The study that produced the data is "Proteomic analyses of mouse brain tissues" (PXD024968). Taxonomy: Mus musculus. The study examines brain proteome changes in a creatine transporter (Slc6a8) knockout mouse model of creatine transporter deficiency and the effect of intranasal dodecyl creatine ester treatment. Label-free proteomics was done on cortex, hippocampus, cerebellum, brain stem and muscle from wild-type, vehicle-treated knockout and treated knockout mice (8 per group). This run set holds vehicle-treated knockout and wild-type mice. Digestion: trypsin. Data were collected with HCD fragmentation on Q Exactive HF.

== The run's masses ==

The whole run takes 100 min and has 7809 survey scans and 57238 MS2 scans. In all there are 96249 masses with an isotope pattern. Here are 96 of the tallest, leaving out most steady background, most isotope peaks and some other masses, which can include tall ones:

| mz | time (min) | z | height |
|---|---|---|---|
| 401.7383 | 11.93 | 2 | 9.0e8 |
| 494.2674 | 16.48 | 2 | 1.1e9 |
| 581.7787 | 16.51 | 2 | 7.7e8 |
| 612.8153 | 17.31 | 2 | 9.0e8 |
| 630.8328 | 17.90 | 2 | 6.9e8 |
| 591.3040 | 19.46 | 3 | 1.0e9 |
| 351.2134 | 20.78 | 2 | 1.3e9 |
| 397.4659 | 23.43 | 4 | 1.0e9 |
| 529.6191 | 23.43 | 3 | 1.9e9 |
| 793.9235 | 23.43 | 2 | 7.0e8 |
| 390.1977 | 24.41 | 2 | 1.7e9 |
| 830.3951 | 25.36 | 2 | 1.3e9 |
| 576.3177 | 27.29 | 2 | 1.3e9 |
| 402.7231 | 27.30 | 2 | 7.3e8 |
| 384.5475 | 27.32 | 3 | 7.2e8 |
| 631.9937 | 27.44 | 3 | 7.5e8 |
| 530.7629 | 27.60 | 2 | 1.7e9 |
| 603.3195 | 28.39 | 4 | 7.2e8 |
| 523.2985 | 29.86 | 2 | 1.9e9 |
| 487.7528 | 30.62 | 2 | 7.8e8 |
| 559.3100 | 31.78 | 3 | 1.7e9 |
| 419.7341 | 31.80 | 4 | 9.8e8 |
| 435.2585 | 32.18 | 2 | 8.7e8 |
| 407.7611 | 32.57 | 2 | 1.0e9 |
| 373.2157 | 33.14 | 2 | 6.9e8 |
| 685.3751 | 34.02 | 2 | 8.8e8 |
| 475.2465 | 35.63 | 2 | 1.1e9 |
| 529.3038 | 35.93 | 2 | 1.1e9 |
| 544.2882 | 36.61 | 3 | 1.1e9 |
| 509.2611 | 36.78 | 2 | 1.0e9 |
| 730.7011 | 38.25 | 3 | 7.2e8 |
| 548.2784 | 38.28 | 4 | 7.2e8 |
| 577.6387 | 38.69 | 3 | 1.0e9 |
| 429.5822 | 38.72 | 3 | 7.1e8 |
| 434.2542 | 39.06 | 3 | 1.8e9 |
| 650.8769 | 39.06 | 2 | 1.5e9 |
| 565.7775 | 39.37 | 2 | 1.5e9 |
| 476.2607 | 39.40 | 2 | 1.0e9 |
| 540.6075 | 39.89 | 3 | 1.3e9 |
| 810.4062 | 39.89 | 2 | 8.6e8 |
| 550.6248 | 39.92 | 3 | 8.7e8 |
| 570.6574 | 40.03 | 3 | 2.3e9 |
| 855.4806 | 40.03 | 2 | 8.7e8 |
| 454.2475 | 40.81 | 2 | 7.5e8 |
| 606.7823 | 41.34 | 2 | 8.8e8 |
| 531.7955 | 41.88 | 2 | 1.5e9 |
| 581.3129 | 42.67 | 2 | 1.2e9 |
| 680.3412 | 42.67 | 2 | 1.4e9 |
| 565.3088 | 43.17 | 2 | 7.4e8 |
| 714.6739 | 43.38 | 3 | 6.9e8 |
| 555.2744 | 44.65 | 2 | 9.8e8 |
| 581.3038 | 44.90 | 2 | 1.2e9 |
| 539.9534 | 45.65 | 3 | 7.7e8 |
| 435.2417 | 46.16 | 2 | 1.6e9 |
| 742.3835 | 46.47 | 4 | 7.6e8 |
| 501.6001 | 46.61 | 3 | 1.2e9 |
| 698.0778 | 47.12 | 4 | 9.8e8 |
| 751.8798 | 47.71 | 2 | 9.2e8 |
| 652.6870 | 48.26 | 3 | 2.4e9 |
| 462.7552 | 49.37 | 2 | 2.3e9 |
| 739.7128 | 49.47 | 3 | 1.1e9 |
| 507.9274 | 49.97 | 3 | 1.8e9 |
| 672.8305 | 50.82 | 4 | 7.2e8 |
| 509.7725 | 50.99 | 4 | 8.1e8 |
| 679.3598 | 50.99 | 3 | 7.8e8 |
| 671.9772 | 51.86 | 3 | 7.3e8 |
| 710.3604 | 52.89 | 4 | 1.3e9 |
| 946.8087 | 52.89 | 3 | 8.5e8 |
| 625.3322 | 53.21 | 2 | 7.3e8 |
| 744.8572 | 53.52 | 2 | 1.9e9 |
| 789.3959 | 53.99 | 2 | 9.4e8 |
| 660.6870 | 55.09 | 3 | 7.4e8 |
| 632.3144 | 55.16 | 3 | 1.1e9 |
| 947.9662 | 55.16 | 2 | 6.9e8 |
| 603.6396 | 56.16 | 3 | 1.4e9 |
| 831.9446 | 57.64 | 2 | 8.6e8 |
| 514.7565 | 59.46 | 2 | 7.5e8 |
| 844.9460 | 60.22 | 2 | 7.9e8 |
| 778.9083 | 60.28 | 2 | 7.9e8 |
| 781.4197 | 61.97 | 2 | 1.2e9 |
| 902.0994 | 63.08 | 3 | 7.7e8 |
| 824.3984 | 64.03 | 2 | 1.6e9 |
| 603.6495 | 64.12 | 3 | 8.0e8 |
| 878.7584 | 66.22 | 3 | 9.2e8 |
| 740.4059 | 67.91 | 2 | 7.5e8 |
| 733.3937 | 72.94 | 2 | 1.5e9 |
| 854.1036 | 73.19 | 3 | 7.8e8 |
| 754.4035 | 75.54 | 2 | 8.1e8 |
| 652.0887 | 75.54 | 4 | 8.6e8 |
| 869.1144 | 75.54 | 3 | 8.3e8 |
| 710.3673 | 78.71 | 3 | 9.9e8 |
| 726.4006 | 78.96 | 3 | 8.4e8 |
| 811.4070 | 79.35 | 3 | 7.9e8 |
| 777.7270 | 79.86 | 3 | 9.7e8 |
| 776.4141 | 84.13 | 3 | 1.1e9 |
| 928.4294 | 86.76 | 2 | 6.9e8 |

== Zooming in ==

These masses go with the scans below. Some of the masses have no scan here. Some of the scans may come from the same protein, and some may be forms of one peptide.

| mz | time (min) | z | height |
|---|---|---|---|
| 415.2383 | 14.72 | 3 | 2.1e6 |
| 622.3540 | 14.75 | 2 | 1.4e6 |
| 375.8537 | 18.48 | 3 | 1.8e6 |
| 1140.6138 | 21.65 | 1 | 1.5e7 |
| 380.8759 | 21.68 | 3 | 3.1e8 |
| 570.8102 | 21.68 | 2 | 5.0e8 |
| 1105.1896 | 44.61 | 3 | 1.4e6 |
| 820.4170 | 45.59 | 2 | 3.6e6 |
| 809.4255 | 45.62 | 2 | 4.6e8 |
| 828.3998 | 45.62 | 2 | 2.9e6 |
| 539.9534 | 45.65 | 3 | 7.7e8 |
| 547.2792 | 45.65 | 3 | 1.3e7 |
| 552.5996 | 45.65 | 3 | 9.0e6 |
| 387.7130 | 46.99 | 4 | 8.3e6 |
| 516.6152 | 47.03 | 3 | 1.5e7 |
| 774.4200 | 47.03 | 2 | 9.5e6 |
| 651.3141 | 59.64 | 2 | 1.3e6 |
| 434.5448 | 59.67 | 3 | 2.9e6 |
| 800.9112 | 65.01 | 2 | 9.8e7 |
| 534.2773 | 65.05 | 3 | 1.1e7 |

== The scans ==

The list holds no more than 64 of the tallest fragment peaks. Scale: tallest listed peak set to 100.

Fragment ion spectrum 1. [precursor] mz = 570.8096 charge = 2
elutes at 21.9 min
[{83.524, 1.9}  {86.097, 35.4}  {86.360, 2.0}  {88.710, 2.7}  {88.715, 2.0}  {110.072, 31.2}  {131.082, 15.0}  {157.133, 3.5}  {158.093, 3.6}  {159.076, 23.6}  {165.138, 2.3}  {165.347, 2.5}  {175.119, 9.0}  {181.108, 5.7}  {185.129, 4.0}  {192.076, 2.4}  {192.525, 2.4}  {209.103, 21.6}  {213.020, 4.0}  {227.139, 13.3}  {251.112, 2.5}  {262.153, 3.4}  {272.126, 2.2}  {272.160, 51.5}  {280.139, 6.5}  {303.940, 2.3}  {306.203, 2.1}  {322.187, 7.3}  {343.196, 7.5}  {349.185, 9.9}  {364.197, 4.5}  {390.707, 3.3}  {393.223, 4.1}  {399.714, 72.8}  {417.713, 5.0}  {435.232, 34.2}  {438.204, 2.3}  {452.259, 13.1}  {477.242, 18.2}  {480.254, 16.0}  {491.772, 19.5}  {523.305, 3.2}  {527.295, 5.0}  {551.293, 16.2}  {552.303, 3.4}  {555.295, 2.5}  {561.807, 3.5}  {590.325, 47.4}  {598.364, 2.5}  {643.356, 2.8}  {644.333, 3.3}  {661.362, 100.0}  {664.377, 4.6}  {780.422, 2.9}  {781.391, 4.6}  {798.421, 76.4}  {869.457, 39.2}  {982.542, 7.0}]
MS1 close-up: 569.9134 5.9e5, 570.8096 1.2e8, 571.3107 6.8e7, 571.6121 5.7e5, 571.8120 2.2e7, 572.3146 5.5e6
Fragment assignments: {"y1 +R": 175.119, "y2 +S": 262.153, "y3 +S": 349.185, "y4 +Q": 477.242, "y5 +L": 590.325, "y6 +A": 661.362, "y7 +H": 798.421, "y7^2": 399.714, "y8 +A": 869.457, "y8^2": 435.232, "y9 +L": 982.542, "y9^2": 491.772, "y10^2 +A": 527.295, "b2 +SA": 159.076, "b3 +L": 272.160, "b4 +A": 343.196, "b5 +H": 480.254, "b6 +A": 551.293, "b7 +L": 664.377, "y1-NH3": 158.093, "y6-H2O": 643.356, "y6-NH3": 644.333, "y7-NH3": 781.391, "y7-H2O^2": 390.707, "a2": 131.082, "a5": 452.259, "precursor-H2O^2": 561.807, "internal AL-CO": 157.133, "internal AH-CO": 181.108, "internal AL": 185.129, "internal AH": 209.103, "internal AHA": 280.139, "internal LAH": 322.187, "internal ALAH": 393.223, "imm(L/I)": 86.097, "imm(H)": 110.072}
ID: SALAHALQSSR
Chance of being right: 0.99
From: Myosin-1 (Myh1, Q5SX40)

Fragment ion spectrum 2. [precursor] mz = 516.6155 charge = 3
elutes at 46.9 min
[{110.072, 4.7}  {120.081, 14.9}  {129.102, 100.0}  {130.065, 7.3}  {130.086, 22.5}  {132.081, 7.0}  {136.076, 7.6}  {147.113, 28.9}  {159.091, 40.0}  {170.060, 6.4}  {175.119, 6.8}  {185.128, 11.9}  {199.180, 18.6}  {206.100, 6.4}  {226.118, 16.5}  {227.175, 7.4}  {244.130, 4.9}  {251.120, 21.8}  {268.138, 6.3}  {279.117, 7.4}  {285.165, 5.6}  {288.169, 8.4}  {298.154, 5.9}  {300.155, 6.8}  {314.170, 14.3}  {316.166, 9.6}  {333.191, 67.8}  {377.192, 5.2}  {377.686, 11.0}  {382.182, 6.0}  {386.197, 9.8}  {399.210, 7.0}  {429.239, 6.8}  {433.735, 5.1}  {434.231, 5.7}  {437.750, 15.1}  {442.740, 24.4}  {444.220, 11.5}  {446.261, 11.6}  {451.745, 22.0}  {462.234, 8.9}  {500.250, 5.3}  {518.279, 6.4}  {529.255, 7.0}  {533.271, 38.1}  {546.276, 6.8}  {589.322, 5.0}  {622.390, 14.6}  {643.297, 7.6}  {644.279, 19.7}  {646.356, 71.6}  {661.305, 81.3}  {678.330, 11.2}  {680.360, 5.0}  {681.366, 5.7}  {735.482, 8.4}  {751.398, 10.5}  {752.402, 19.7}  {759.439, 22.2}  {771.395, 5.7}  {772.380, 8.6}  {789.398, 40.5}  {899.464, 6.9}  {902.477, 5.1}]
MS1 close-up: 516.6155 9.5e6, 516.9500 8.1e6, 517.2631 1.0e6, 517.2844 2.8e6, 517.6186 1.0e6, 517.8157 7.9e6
Fragment assignments: {"y1 +K": 147.113, "y2 +W": 333.191, "y3 +E": 462.234, "y4 +A": 533.271, "y5 +L": 646.356, "y6 +I": 759.439, "b2 +QR": 285.165, "b3 +N": 399.210, "b4 +F": 546.276, "b5 +D": 661.305, "b6 +K": 789.398, "b7 +I": 902.477, "b7^2": 451.745, "y1-H2O": 129.102, "y1-NH3": 130.086, "y2-NH3": 316.166, "y3-H2O": 444.220, "b2-NH3": 268.138, "b3-NH3": 382.182, "b4-NH3": 529.255, "b5-H2O": 643.297, "b5-NH3": 644.279, "b6-H2O": 771.395, "b6-NH3": 772.380, "b6-H2O^2": 386.197, "b7-H2O^2": 442.740, "a4": 518.279, "internal LA": 185.128, "internal IL-CO": 199.180, "internal IL": 227.175, "internal DK": 244.130, "internal LAE": 314.170, "internal LAEW": 500.250, "imm(F)": 120.081, "imm(W)": 159.091}
ID: QRNFDKILAEWK
Chance of being right: 0.99
From: Myosin-1 (Myh1, Q5SX40) (or a close relative)

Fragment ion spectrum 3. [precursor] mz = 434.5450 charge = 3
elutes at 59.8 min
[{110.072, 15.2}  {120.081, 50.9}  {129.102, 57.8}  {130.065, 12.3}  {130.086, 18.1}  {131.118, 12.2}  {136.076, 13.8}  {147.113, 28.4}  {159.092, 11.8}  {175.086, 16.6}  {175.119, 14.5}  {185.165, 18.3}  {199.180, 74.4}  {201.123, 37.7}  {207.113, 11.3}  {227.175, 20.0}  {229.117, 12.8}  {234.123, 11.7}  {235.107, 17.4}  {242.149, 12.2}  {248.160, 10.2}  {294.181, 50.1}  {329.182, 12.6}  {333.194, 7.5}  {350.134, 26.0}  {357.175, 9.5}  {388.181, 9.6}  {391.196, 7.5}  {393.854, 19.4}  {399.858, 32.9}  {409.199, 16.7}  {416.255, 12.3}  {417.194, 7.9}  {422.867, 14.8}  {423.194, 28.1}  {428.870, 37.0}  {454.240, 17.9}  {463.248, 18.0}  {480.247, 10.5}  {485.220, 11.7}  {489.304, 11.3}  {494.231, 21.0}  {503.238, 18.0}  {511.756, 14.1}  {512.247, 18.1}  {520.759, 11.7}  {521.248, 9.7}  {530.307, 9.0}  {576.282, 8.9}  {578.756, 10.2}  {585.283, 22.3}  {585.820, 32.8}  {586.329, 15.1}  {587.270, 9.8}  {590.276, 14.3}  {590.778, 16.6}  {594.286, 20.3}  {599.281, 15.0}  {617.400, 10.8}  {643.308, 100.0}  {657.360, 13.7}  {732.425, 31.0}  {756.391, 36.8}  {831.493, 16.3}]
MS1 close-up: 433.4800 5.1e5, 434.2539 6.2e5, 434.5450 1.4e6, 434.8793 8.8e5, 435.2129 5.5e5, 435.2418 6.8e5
Fragment assignments: {"y1 +K": 147.113, "y2 +W": 333.194, "y7^2": 463.248, "y8^2 +D": 520.759, "y9^2 +F": 594.286, "b8^2": 485.220, "y1-H2O": 129.102, "y1-NH3": 130.086, "y7-H2O^2": 454.240, "y8-H2O^2": 511.756, "y8-NH3^2": 512.247, "y9-H2O^2": 585.283, "a2": 234.123, "precursor-NH3^3": 428.870, "internal FDK": 391.196, "imm(F)": 120.081, "imm(W)": 159.092}
ID: NFDKILAEWK and a calcium ion in place of two protons (+37.947 Da), position not fixed by the fragments
Chance of being right: 0.90
From: Myosin-1 (Myh1, Q5SX40) (or a close relative)

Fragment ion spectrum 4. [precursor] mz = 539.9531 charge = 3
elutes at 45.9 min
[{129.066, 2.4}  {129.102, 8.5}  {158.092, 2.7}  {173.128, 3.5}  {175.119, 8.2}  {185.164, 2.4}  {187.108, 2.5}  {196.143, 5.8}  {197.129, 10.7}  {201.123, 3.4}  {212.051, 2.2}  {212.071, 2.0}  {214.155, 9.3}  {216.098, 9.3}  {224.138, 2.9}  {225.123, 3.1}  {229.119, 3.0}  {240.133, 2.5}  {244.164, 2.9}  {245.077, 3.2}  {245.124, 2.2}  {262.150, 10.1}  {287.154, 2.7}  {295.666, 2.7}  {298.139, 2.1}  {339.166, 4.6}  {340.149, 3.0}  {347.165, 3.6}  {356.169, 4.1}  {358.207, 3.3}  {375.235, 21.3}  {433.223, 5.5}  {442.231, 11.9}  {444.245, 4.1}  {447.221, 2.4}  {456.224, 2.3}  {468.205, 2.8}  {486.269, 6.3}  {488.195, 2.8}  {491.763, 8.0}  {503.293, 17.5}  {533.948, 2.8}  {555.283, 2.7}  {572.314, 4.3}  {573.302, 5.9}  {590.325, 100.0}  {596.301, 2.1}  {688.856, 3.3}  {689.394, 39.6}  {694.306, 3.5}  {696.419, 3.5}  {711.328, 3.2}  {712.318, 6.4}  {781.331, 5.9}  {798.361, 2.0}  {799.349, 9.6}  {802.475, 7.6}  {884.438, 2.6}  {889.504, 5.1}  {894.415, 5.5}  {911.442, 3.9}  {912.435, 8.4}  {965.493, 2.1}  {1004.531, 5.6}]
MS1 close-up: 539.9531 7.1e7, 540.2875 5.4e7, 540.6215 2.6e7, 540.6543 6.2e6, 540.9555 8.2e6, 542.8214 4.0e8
Fragment assignments: {"y1 +R": 175.119, "y2 +S": 262.150, "y3 +L": 375.235, "y4 +Q": 503.293, "y5 +S": 590.325, "y5^2": 295.666, "y6 +V": 689.394, "y7 +L": 802.475, "y8 +S": 889.504, "y9 +D": 1004.531, "y12^2 +DEK": 688.856, "y1-NH3": 158.092, "y2-NH3": 245.124, "y3-NH3": 358.207, "y4-NH3": 486.269, "y5-H2O": 572.314, "y5-NH3": 573.302, "y5-NH3^2": 287.154, "b2-H2O": 224.138, "b2-NH3": 225.123, "b3-H2O": 339.166, "b3-NH3": 340.149, "b4-H2O": 468.205, "b5-H2O": 596.301, "b6-H2O": 711.328, "b6-NH3": 712.318, "b6-H2O^2": 356.169, "b7-H2O": 798.361, "b7-NH3": 799.349, "b8-H2O": 911.442, "b8-NH3": 912.435, "b8-H2O^2": 456.224, "a2": 214.155, "precursor-H2O^3": 533.948, "internal SL-CO": 173.128, "internal VS": 187.108, "internal SL": 201.123, "internal SQ": 216.098, "internal LD": 229.119, "internal DE": 245.077, "internal KDSL": 444.245, "internal DEKD": 488.195}
ID: QLDEKDSLVSQLSR
Chance of being right: 0.99
From: Myosin-1 (Myh1, Q5SX40)

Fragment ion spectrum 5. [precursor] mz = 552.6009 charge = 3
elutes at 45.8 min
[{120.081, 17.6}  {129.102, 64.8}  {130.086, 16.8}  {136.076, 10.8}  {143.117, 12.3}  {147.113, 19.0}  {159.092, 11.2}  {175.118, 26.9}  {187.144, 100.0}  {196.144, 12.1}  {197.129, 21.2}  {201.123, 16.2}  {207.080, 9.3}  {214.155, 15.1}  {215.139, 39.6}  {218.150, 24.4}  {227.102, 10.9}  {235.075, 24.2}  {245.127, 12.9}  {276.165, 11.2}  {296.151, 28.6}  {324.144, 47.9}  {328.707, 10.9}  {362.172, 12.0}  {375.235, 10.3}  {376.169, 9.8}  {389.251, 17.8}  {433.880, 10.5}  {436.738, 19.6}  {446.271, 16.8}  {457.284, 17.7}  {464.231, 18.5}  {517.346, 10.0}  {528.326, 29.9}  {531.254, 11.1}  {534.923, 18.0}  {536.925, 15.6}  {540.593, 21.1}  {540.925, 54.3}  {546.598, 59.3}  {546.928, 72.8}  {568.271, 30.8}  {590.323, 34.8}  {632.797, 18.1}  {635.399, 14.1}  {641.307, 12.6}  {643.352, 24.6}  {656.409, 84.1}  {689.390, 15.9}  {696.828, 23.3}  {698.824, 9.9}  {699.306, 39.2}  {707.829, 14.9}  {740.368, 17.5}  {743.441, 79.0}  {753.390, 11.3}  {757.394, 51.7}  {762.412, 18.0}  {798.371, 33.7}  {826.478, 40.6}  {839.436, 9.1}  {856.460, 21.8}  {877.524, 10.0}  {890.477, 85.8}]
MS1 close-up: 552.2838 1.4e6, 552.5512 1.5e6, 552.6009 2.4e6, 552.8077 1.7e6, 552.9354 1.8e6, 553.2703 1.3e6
Fragment assignments: {"y1 +R": 175.118, "y3 +LS": 375.235, "y5 +SQ": 590.323, "y6 +V": 689.390, "y11^3": 433.880, "y12^2 +D": 707.829, "y2-NH3": 245.127, "y8-NH3^2": 436.738, "y11-H2O^2": 641.307, "y12-H2O^2": 698.824, "y12-NH3^2": 699.306, "a2": 214.155, "precursor-H2O^3": 546.598, "precursor-NH3^3": 546.928}
ID: QLDEKDSLVSQLSR with a calcium ion in place of two protons (+37.947 Da) (unlocalised)
Chance of being right: 0.40
Lower-ranked matches: other 0.60
From: Myosin-1 (Myh1, Q5SX40), if the peptide is right

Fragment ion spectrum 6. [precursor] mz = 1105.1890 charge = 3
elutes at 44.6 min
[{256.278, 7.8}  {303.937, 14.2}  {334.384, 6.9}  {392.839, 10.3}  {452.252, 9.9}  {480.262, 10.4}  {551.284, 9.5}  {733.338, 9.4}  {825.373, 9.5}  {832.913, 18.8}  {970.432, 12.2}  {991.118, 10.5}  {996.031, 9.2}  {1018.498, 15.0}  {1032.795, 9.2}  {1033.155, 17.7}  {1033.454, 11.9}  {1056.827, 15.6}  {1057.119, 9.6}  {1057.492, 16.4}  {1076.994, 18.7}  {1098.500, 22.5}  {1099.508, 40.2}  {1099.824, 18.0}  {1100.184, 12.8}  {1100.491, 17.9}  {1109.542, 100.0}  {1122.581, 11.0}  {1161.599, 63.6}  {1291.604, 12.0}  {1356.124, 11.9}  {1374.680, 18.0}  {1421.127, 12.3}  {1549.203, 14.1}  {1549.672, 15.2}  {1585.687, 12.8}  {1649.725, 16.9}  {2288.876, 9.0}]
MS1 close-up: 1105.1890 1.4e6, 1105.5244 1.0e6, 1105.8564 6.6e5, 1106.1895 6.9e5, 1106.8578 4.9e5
Fragment assignments: {"y6": 733.338, "y13^2": 832.913, "y15^2 +C(cam)D": 970.432, "b5": 480.262, "b6 +A": 551.284, "b11": 1122.581, "b13 +HD": 1374.680, "b15 +C(cam)D": 1649.725, "b15^2": 825.373, "precursor-NH3^3": 1099.508}
ID: SALAHALQSSRHDC(cam)DLLREQYEEEQEAK
Chance of being right: 0.60
Lower-ranked matches: other 0.40
From: Myosin-1 (Myh1, Q5SX40), if the peptide is right

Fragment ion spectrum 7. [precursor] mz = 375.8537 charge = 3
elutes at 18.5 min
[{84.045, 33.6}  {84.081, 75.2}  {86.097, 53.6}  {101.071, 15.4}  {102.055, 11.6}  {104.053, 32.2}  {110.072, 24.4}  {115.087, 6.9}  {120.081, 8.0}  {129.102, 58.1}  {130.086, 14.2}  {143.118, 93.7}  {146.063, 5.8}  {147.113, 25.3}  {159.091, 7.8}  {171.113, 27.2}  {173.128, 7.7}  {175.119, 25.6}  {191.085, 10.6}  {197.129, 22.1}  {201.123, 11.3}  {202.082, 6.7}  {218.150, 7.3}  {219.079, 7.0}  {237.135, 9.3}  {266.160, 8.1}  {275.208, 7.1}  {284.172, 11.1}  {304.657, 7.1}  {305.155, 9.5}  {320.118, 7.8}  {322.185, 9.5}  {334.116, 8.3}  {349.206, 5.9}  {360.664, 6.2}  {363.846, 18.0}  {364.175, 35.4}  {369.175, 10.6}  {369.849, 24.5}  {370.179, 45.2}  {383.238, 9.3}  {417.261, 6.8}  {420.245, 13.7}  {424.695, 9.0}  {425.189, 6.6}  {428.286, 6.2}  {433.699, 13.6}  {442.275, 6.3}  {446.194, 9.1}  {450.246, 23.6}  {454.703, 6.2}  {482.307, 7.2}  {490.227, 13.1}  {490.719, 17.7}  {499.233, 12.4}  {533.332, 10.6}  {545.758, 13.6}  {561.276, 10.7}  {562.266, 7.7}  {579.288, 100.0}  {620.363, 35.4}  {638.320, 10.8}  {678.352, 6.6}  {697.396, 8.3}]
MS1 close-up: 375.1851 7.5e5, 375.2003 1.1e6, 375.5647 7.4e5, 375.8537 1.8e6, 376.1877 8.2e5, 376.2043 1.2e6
Fragment assignments: no assignments
ID: unknown

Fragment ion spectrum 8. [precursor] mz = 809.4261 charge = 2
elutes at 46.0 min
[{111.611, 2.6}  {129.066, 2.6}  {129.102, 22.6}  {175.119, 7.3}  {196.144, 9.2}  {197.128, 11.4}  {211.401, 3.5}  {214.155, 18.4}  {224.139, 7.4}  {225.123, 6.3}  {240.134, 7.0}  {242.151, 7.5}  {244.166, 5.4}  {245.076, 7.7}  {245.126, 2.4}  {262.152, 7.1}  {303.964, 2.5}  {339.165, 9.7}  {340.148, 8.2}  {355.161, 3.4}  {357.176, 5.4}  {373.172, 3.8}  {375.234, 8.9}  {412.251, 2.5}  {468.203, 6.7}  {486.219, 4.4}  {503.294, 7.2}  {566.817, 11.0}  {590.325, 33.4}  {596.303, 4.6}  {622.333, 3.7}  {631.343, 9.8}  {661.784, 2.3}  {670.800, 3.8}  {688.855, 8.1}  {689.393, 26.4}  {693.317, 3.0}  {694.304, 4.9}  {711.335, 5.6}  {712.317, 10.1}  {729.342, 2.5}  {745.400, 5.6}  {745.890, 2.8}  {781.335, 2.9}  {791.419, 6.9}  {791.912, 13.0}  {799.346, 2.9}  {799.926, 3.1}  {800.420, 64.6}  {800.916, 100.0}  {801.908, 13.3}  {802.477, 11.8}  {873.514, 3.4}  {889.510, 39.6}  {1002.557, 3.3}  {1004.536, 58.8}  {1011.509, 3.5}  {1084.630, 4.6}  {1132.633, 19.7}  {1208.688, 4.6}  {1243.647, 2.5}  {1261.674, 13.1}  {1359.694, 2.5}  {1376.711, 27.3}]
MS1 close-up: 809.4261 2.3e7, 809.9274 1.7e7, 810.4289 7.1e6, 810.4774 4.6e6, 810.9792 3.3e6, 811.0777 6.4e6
Same neutral mass as scan 4, at another charge and at about the same time. Recurring here: scan 4's y3, y4, y5, y6, y7, y8, y9 and y12^2.
Fragment assignments: {"y1 +R": 175.119, "y2 +S": 262.152, "y3 +L": 375.234, "y4 +Q": 503.294, "y5 +S": 590.325, "y6 +V": 689.393, "y7 +L": 802.477, "y8 +S": 889.510, "y9 +D": 1004.536, "y10 +K": 1132.633, "y10^2": 566.817, "y11 +E": 1261.674, "y11^2": 631.343, "y12 +D": 1376.711, "y12^2": 688.855, "y13^2 +L": 745.400, "b2 +QL": 242.151, "b3 +D": 357.176, "b4 +E": 486.219, "b6 +KD": 729.342, "y2-NH3": 245.126, "y11-H2O^2": 622.333, "b2-H2O": 224.139, "b2-NH3": 225.123, "b3-H2O": 339.165, "b3-NH3": 340.148, "b4-H2O": 468.203, "b5-H2O": 596.303, "b6-H2O": 711.335, "b6-NH3": 712.317, "b7-NH3": 799.346, "b9-NH3": 1011.509, "a2": 214.155, "precursor-H2O^2": 800.420, "precursor-NH3^2": 800.916, "internal DE": 245.076, "internal DEK-H2O": 355.161, "internal DEK": 373.172}
ID: QLDEKDSLVSQLSR
Chance of being right: 0.99
From: Myosin-1 (Myh1, Q5SX40)

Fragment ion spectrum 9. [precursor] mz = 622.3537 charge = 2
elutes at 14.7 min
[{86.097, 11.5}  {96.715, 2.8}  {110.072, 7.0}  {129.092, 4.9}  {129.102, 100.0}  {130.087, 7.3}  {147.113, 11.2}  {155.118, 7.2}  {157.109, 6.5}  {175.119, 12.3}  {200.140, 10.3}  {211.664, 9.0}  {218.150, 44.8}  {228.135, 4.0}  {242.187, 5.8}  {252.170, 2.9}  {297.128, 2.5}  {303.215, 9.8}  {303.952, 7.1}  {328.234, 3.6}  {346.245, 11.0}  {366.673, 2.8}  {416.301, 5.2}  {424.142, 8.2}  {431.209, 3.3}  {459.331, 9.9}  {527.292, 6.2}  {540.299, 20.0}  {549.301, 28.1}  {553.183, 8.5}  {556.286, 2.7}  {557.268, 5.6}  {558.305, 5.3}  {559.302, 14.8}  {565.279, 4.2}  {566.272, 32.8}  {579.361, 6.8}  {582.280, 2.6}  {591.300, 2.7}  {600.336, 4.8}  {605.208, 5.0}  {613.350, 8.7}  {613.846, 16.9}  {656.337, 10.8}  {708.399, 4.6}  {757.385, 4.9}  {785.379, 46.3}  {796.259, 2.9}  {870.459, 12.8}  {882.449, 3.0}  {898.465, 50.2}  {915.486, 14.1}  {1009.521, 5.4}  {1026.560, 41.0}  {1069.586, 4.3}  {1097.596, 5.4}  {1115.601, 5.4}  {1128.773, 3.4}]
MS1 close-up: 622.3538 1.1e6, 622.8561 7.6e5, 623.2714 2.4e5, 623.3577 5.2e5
Fragment assignments: {"y1 +K": 147.113, "y2 +A": 218.150, "y3 +K": 346.245, "y4 +I": 459.331, "b4": 527.292, "b5 +E": 656.337, "b6 +E": 785.379, "b7 +I": 898.465, "b8 +K": 1026.560, "b9 +A": 1097.596, "b9^2": 549.301, "y1-H2O": 129.102, "y1-NH3": 130.087, "y2-H2O": 200.140, "y3-H2O": 328.234, "y9-H2O": 1069.586, "b9-H2O^2": 540.299, "a6": 757.385, "precursor-H2O^2": 613.350, "precursor-NH3^2": 613.846, "internal IK": 242.187, "imm(L/I)": 86.097}
ID: RQLEEEIKAK
Chance of being right: 0.99
From: Myosin-1 (Myh1, Q5SX40)

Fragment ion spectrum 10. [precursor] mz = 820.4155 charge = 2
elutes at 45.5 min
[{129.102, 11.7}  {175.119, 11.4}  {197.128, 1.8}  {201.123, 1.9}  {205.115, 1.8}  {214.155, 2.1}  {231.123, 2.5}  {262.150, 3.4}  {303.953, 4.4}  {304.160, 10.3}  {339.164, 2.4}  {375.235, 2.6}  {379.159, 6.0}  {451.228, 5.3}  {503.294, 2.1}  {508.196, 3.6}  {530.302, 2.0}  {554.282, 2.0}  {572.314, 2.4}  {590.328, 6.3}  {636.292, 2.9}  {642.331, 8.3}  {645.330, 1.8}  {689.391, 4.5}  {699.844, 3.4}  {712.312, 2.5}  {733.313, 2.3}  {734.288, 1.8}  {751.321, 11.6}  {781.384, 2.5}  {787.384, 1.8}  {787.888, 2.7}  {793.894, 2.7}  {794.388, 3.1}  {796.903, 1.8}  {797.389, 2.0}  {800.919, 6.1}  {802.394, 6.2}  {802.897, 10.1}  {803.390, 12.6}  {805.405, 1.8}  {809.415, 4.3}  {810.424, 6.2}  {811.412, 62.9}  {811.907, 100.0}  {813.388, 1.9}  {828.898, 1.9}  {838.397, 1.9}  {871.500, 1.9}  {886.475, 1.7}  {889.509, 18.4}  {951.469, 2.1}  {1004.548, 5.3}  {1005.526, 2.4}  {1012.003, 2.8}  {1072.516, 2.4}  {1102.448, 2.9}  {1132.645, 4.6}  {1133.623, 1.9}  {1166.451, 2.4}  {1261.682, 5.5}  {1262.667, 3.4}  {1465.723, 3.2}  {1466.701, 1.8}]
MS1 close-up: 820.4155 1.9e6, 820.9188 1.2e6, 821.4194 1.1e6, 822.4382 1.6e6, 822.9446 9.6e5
Relative to scan 8, this peptide measures about 21.98 Da heavier. Recurring here: that scan's y3, y4, y5, y6, y8, y9, y10 and y11. Moved by the same mass, divided by the ion's charge: that scan's b3 to 379.159, b4 to 508.196, b6 to 751.321, y12^2 to 699.844.
Fragment assignments: {"y1 +R": 175.119, "y2 +S": 262.150, "y3 +L": 375.235, "y4 +Q": 503.294, "y5 +S": 590.328, "y6 +V": 689.391, "y8 +SL": 889.509, "y9 +D": 1004.548, "y10 +K": 1132.645, "y11 +E": 1261.682, "y12^2 +D(na)": 699.844, "b3 +QLD(na)": 379.159, "b4 +E": 508.196, "b5 +K": 636.292, "b6 +D": 751.321, "b13": 1465.723, "y5-H2O": 572.314, "y8-H2O": 871.500, "b6-H2O": 733.313, "b6-NH3": 734.288, "a2": 214.155, "precursor-H2O^2": 811.412, "precursor-NH3^2": 811.907, "internal SL": 201.123}
ID: QLDEKDSLVSQLSR and a sodium ion in place of a proton (+21.982 Da), position not fixed by the fragments
Chance of being right: 0.90
From: Myosin-1 (Myh1, Q5SX40)

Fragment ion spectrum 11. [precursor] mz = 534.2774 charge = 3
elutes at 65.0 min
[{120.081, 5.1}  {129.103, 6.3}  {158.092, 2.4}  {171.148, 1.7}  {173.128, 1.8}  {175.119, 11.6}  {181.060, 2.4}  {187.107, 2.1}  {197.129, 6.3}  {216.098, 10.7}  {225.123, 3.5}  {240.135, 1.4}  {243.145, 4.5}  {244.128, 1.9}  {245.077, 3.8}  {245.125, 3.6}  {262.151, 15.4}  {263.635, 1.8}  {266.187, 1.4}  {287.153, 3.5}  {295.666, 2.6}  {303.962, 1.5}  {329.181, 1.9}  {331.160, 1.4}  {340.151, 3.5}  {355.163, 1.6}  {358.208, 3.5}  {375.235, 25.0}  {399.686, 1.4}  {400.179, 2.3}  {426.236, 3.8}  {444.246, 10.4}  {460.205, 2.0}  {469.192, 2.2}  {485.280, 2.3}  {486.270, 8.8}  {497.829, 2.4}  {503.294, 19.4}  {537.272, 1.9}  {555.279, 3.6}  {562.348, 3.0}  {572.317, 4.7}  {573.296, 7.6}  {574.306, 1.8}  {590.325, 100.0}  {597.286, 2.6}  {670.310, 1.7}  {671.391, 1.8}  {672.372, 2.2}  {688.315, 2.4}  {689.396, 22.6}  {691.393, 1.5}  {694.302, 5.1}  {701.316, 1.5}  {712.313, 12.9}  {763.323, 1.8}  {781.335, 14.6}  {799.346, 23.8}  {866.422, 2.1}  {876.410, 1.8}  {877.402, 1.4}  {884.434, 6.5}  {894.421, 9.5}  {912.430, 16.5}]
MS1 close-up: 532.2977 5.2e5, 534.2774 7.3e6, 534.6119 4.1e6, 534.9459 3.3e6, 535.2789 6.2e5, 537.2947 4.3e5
Against scan 4, the neutral mass is about 17.03 Da lighter. The peaks in common include scan 4's y1, y2, y3, y4, y5, y5^2 and y6.
Fragment assignments: {"y1 +R": 175.119, "y2 +S": 262.151, "y3 +L": 375.235, "y4 +Q": 503.294, "y5 +S": 590.325, "y5^2": 295.666, "y6 +V": 689.396, "b2 +(pyro)-QL": 225.123, "b3 +D": 340.151, "b4 +E": 469.192, "b5 +K": 597.286, "b6 +D": 712.313, "b7 +S": 799.346, "b7^2": 400.179, "b8 +L": 912.430, "y1-NH3": 158.092, "y2-NH3": 245.125, "y3-NH3": 358.208, "y4-H2O": 485.280, "y4-NH3": 486.270, "y4-H2O^2": 243.145, "y5-H2O": 572.317, "y5-NH3": 573.296, "y5-NH3^2": 287.153, "y6-NH3": 672.372, "b6-H2O": 694.302, "b7-H2O": 781.335, "b8-H2O": 894.421, "a2": 197.129, "a8": 884.434, "internal VS": 187.107, "internal SQ": 216.098, "internal KD": 244.128, "internal DE": 245.077, "internal SQL": 329.181, "internal KDS": 331.160, "internal KDSL": 444.246, "internal EKDS": 460.205}
ID: (pyro)-QLDEKDSLVSQLSR
Chance of being right: 0.99
From: Myosin-1 (Myh1, Q5SX40)

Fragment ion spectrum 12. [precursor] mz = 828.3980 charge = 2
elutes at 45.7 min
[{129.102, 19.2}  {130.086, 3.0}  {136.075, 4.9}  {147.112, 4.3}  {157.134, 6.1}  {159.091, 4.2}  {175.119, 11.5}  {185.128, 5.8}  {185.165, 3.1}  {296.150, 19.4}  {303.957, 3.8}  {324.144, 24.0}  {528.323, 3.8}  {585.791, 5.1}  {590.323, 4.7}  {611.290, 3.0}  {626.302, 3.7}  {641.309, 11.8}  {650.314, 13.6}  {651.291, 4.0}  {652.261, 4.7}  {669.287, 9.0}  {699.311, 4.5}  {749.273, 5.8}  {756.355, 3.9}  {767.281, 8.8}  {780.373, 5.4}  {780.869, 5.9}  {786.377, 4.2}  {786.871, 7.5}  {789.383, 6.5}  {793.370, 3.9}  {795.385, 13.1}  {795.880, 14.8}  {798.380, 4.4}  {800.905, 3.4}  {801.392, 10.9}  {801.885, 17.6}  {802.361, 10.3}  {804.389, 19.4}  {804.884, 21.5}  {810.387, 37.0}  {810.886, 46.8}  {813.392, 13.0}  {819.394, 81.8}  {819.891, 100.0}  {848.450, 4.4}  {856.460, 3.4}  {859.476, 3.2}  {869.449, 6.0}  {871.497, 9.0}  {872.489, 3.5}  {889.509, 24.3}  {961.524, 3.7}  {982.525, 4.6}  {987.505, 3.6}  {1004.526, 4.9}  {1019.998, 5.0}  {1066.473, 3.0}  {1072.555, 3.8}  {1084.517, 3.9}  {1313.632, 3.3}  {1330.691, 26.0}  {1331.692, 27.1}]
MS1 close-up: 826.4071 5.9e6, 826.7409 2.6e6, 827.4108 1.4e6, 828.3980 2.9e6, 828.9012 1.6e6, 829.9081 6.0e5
Fragment assignments: no assignments
ID: unknown

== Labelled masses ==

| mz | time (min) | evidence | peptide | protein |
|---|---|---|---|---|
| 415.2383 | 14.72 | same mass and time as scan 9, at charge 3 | RQLEEEIKAK | Myh1 |
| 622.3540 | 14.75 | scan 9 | RQLEEEIKAK | Myh1 |
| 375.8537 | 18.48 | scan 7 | unassigned | - |
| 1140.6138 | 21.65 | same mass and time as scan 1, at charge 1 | SALAHALQSSR | Myh1 |
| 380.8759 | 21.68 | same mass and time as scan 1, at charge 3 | SALAHALQSSR | Myh1 |
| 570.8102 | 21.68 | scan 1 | SALAHALQSSR | Myh1 |
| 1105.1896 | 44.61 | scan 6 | SALAHALQSSRHDC(cam)DLLREQYEEEQEAK (uncertain) | Myh1, if the peptide is right |
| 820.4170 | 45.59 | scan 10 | QLDEKDSLVSQLSR, carrying a sodium ion in place of a proton (+21.982 Da) at an undetermined site | Myh1 |
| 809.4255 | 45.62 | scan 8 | QLDEKDSLVSQLSR | Myh1 |
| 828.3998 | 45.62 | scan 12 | unassigned | - |
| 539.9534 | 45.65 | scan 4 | QLDEKDSLVSQLSR | Myh1 |
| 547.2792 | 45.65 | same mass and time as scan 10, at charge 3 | QLDEKDSLVSQLSR with a sodium ion in place of a proton (+21.982 Da); the site is not settled | Myh1 |
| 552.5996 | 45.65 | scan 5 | QLDEKDSLVSQLSR, carrying a calcium ion in place of two protons (+37.947 Da) at an undetermined site (only a guess) | Myh1, if the peptide is right |
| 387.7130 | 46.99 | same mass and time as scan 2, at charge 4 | QRNFDKILAEWK | Myh1 (or a close relative) |
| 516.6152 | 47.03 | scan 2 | QRNFDKILAEWK | Myh1 (or a close relative) |
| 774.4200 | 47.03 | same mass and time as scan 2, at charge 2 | QRNFDKILAEWK | Myh1 (or a close relative) |
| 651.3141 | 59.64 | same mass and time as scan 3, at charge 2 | NFDKILAEWK + a calcium ion in place of two protons (+37.947 Da) (site open) | Myh1 (or a close relative) |
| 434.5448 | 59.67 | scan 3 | NFDKILAEWK with a calcium ion in place of two protons (+37.947 Da) (unlocalised) | Myh1 (or a close relative) |
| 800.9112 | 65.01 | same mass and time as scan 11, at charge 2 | (pyro)-QLDEKDSLVSQLSR | Myh1 |
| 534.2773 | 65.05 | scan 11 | (pyro)-QLDEKDSLVSQLSR | Myh1 |

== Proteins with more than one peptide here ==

- Scans 1, 2, 3, 4, 8, 9, 10 and 11: 5 peptides of Myosin-1 (Myh1, Q5SX40). These scans cover residues 1297-1310, 1324-1344 and 1453-1464 of its 1942 residues. 2 of the peptides could also come from a close relative. Scans 5 and 6 may belong here too.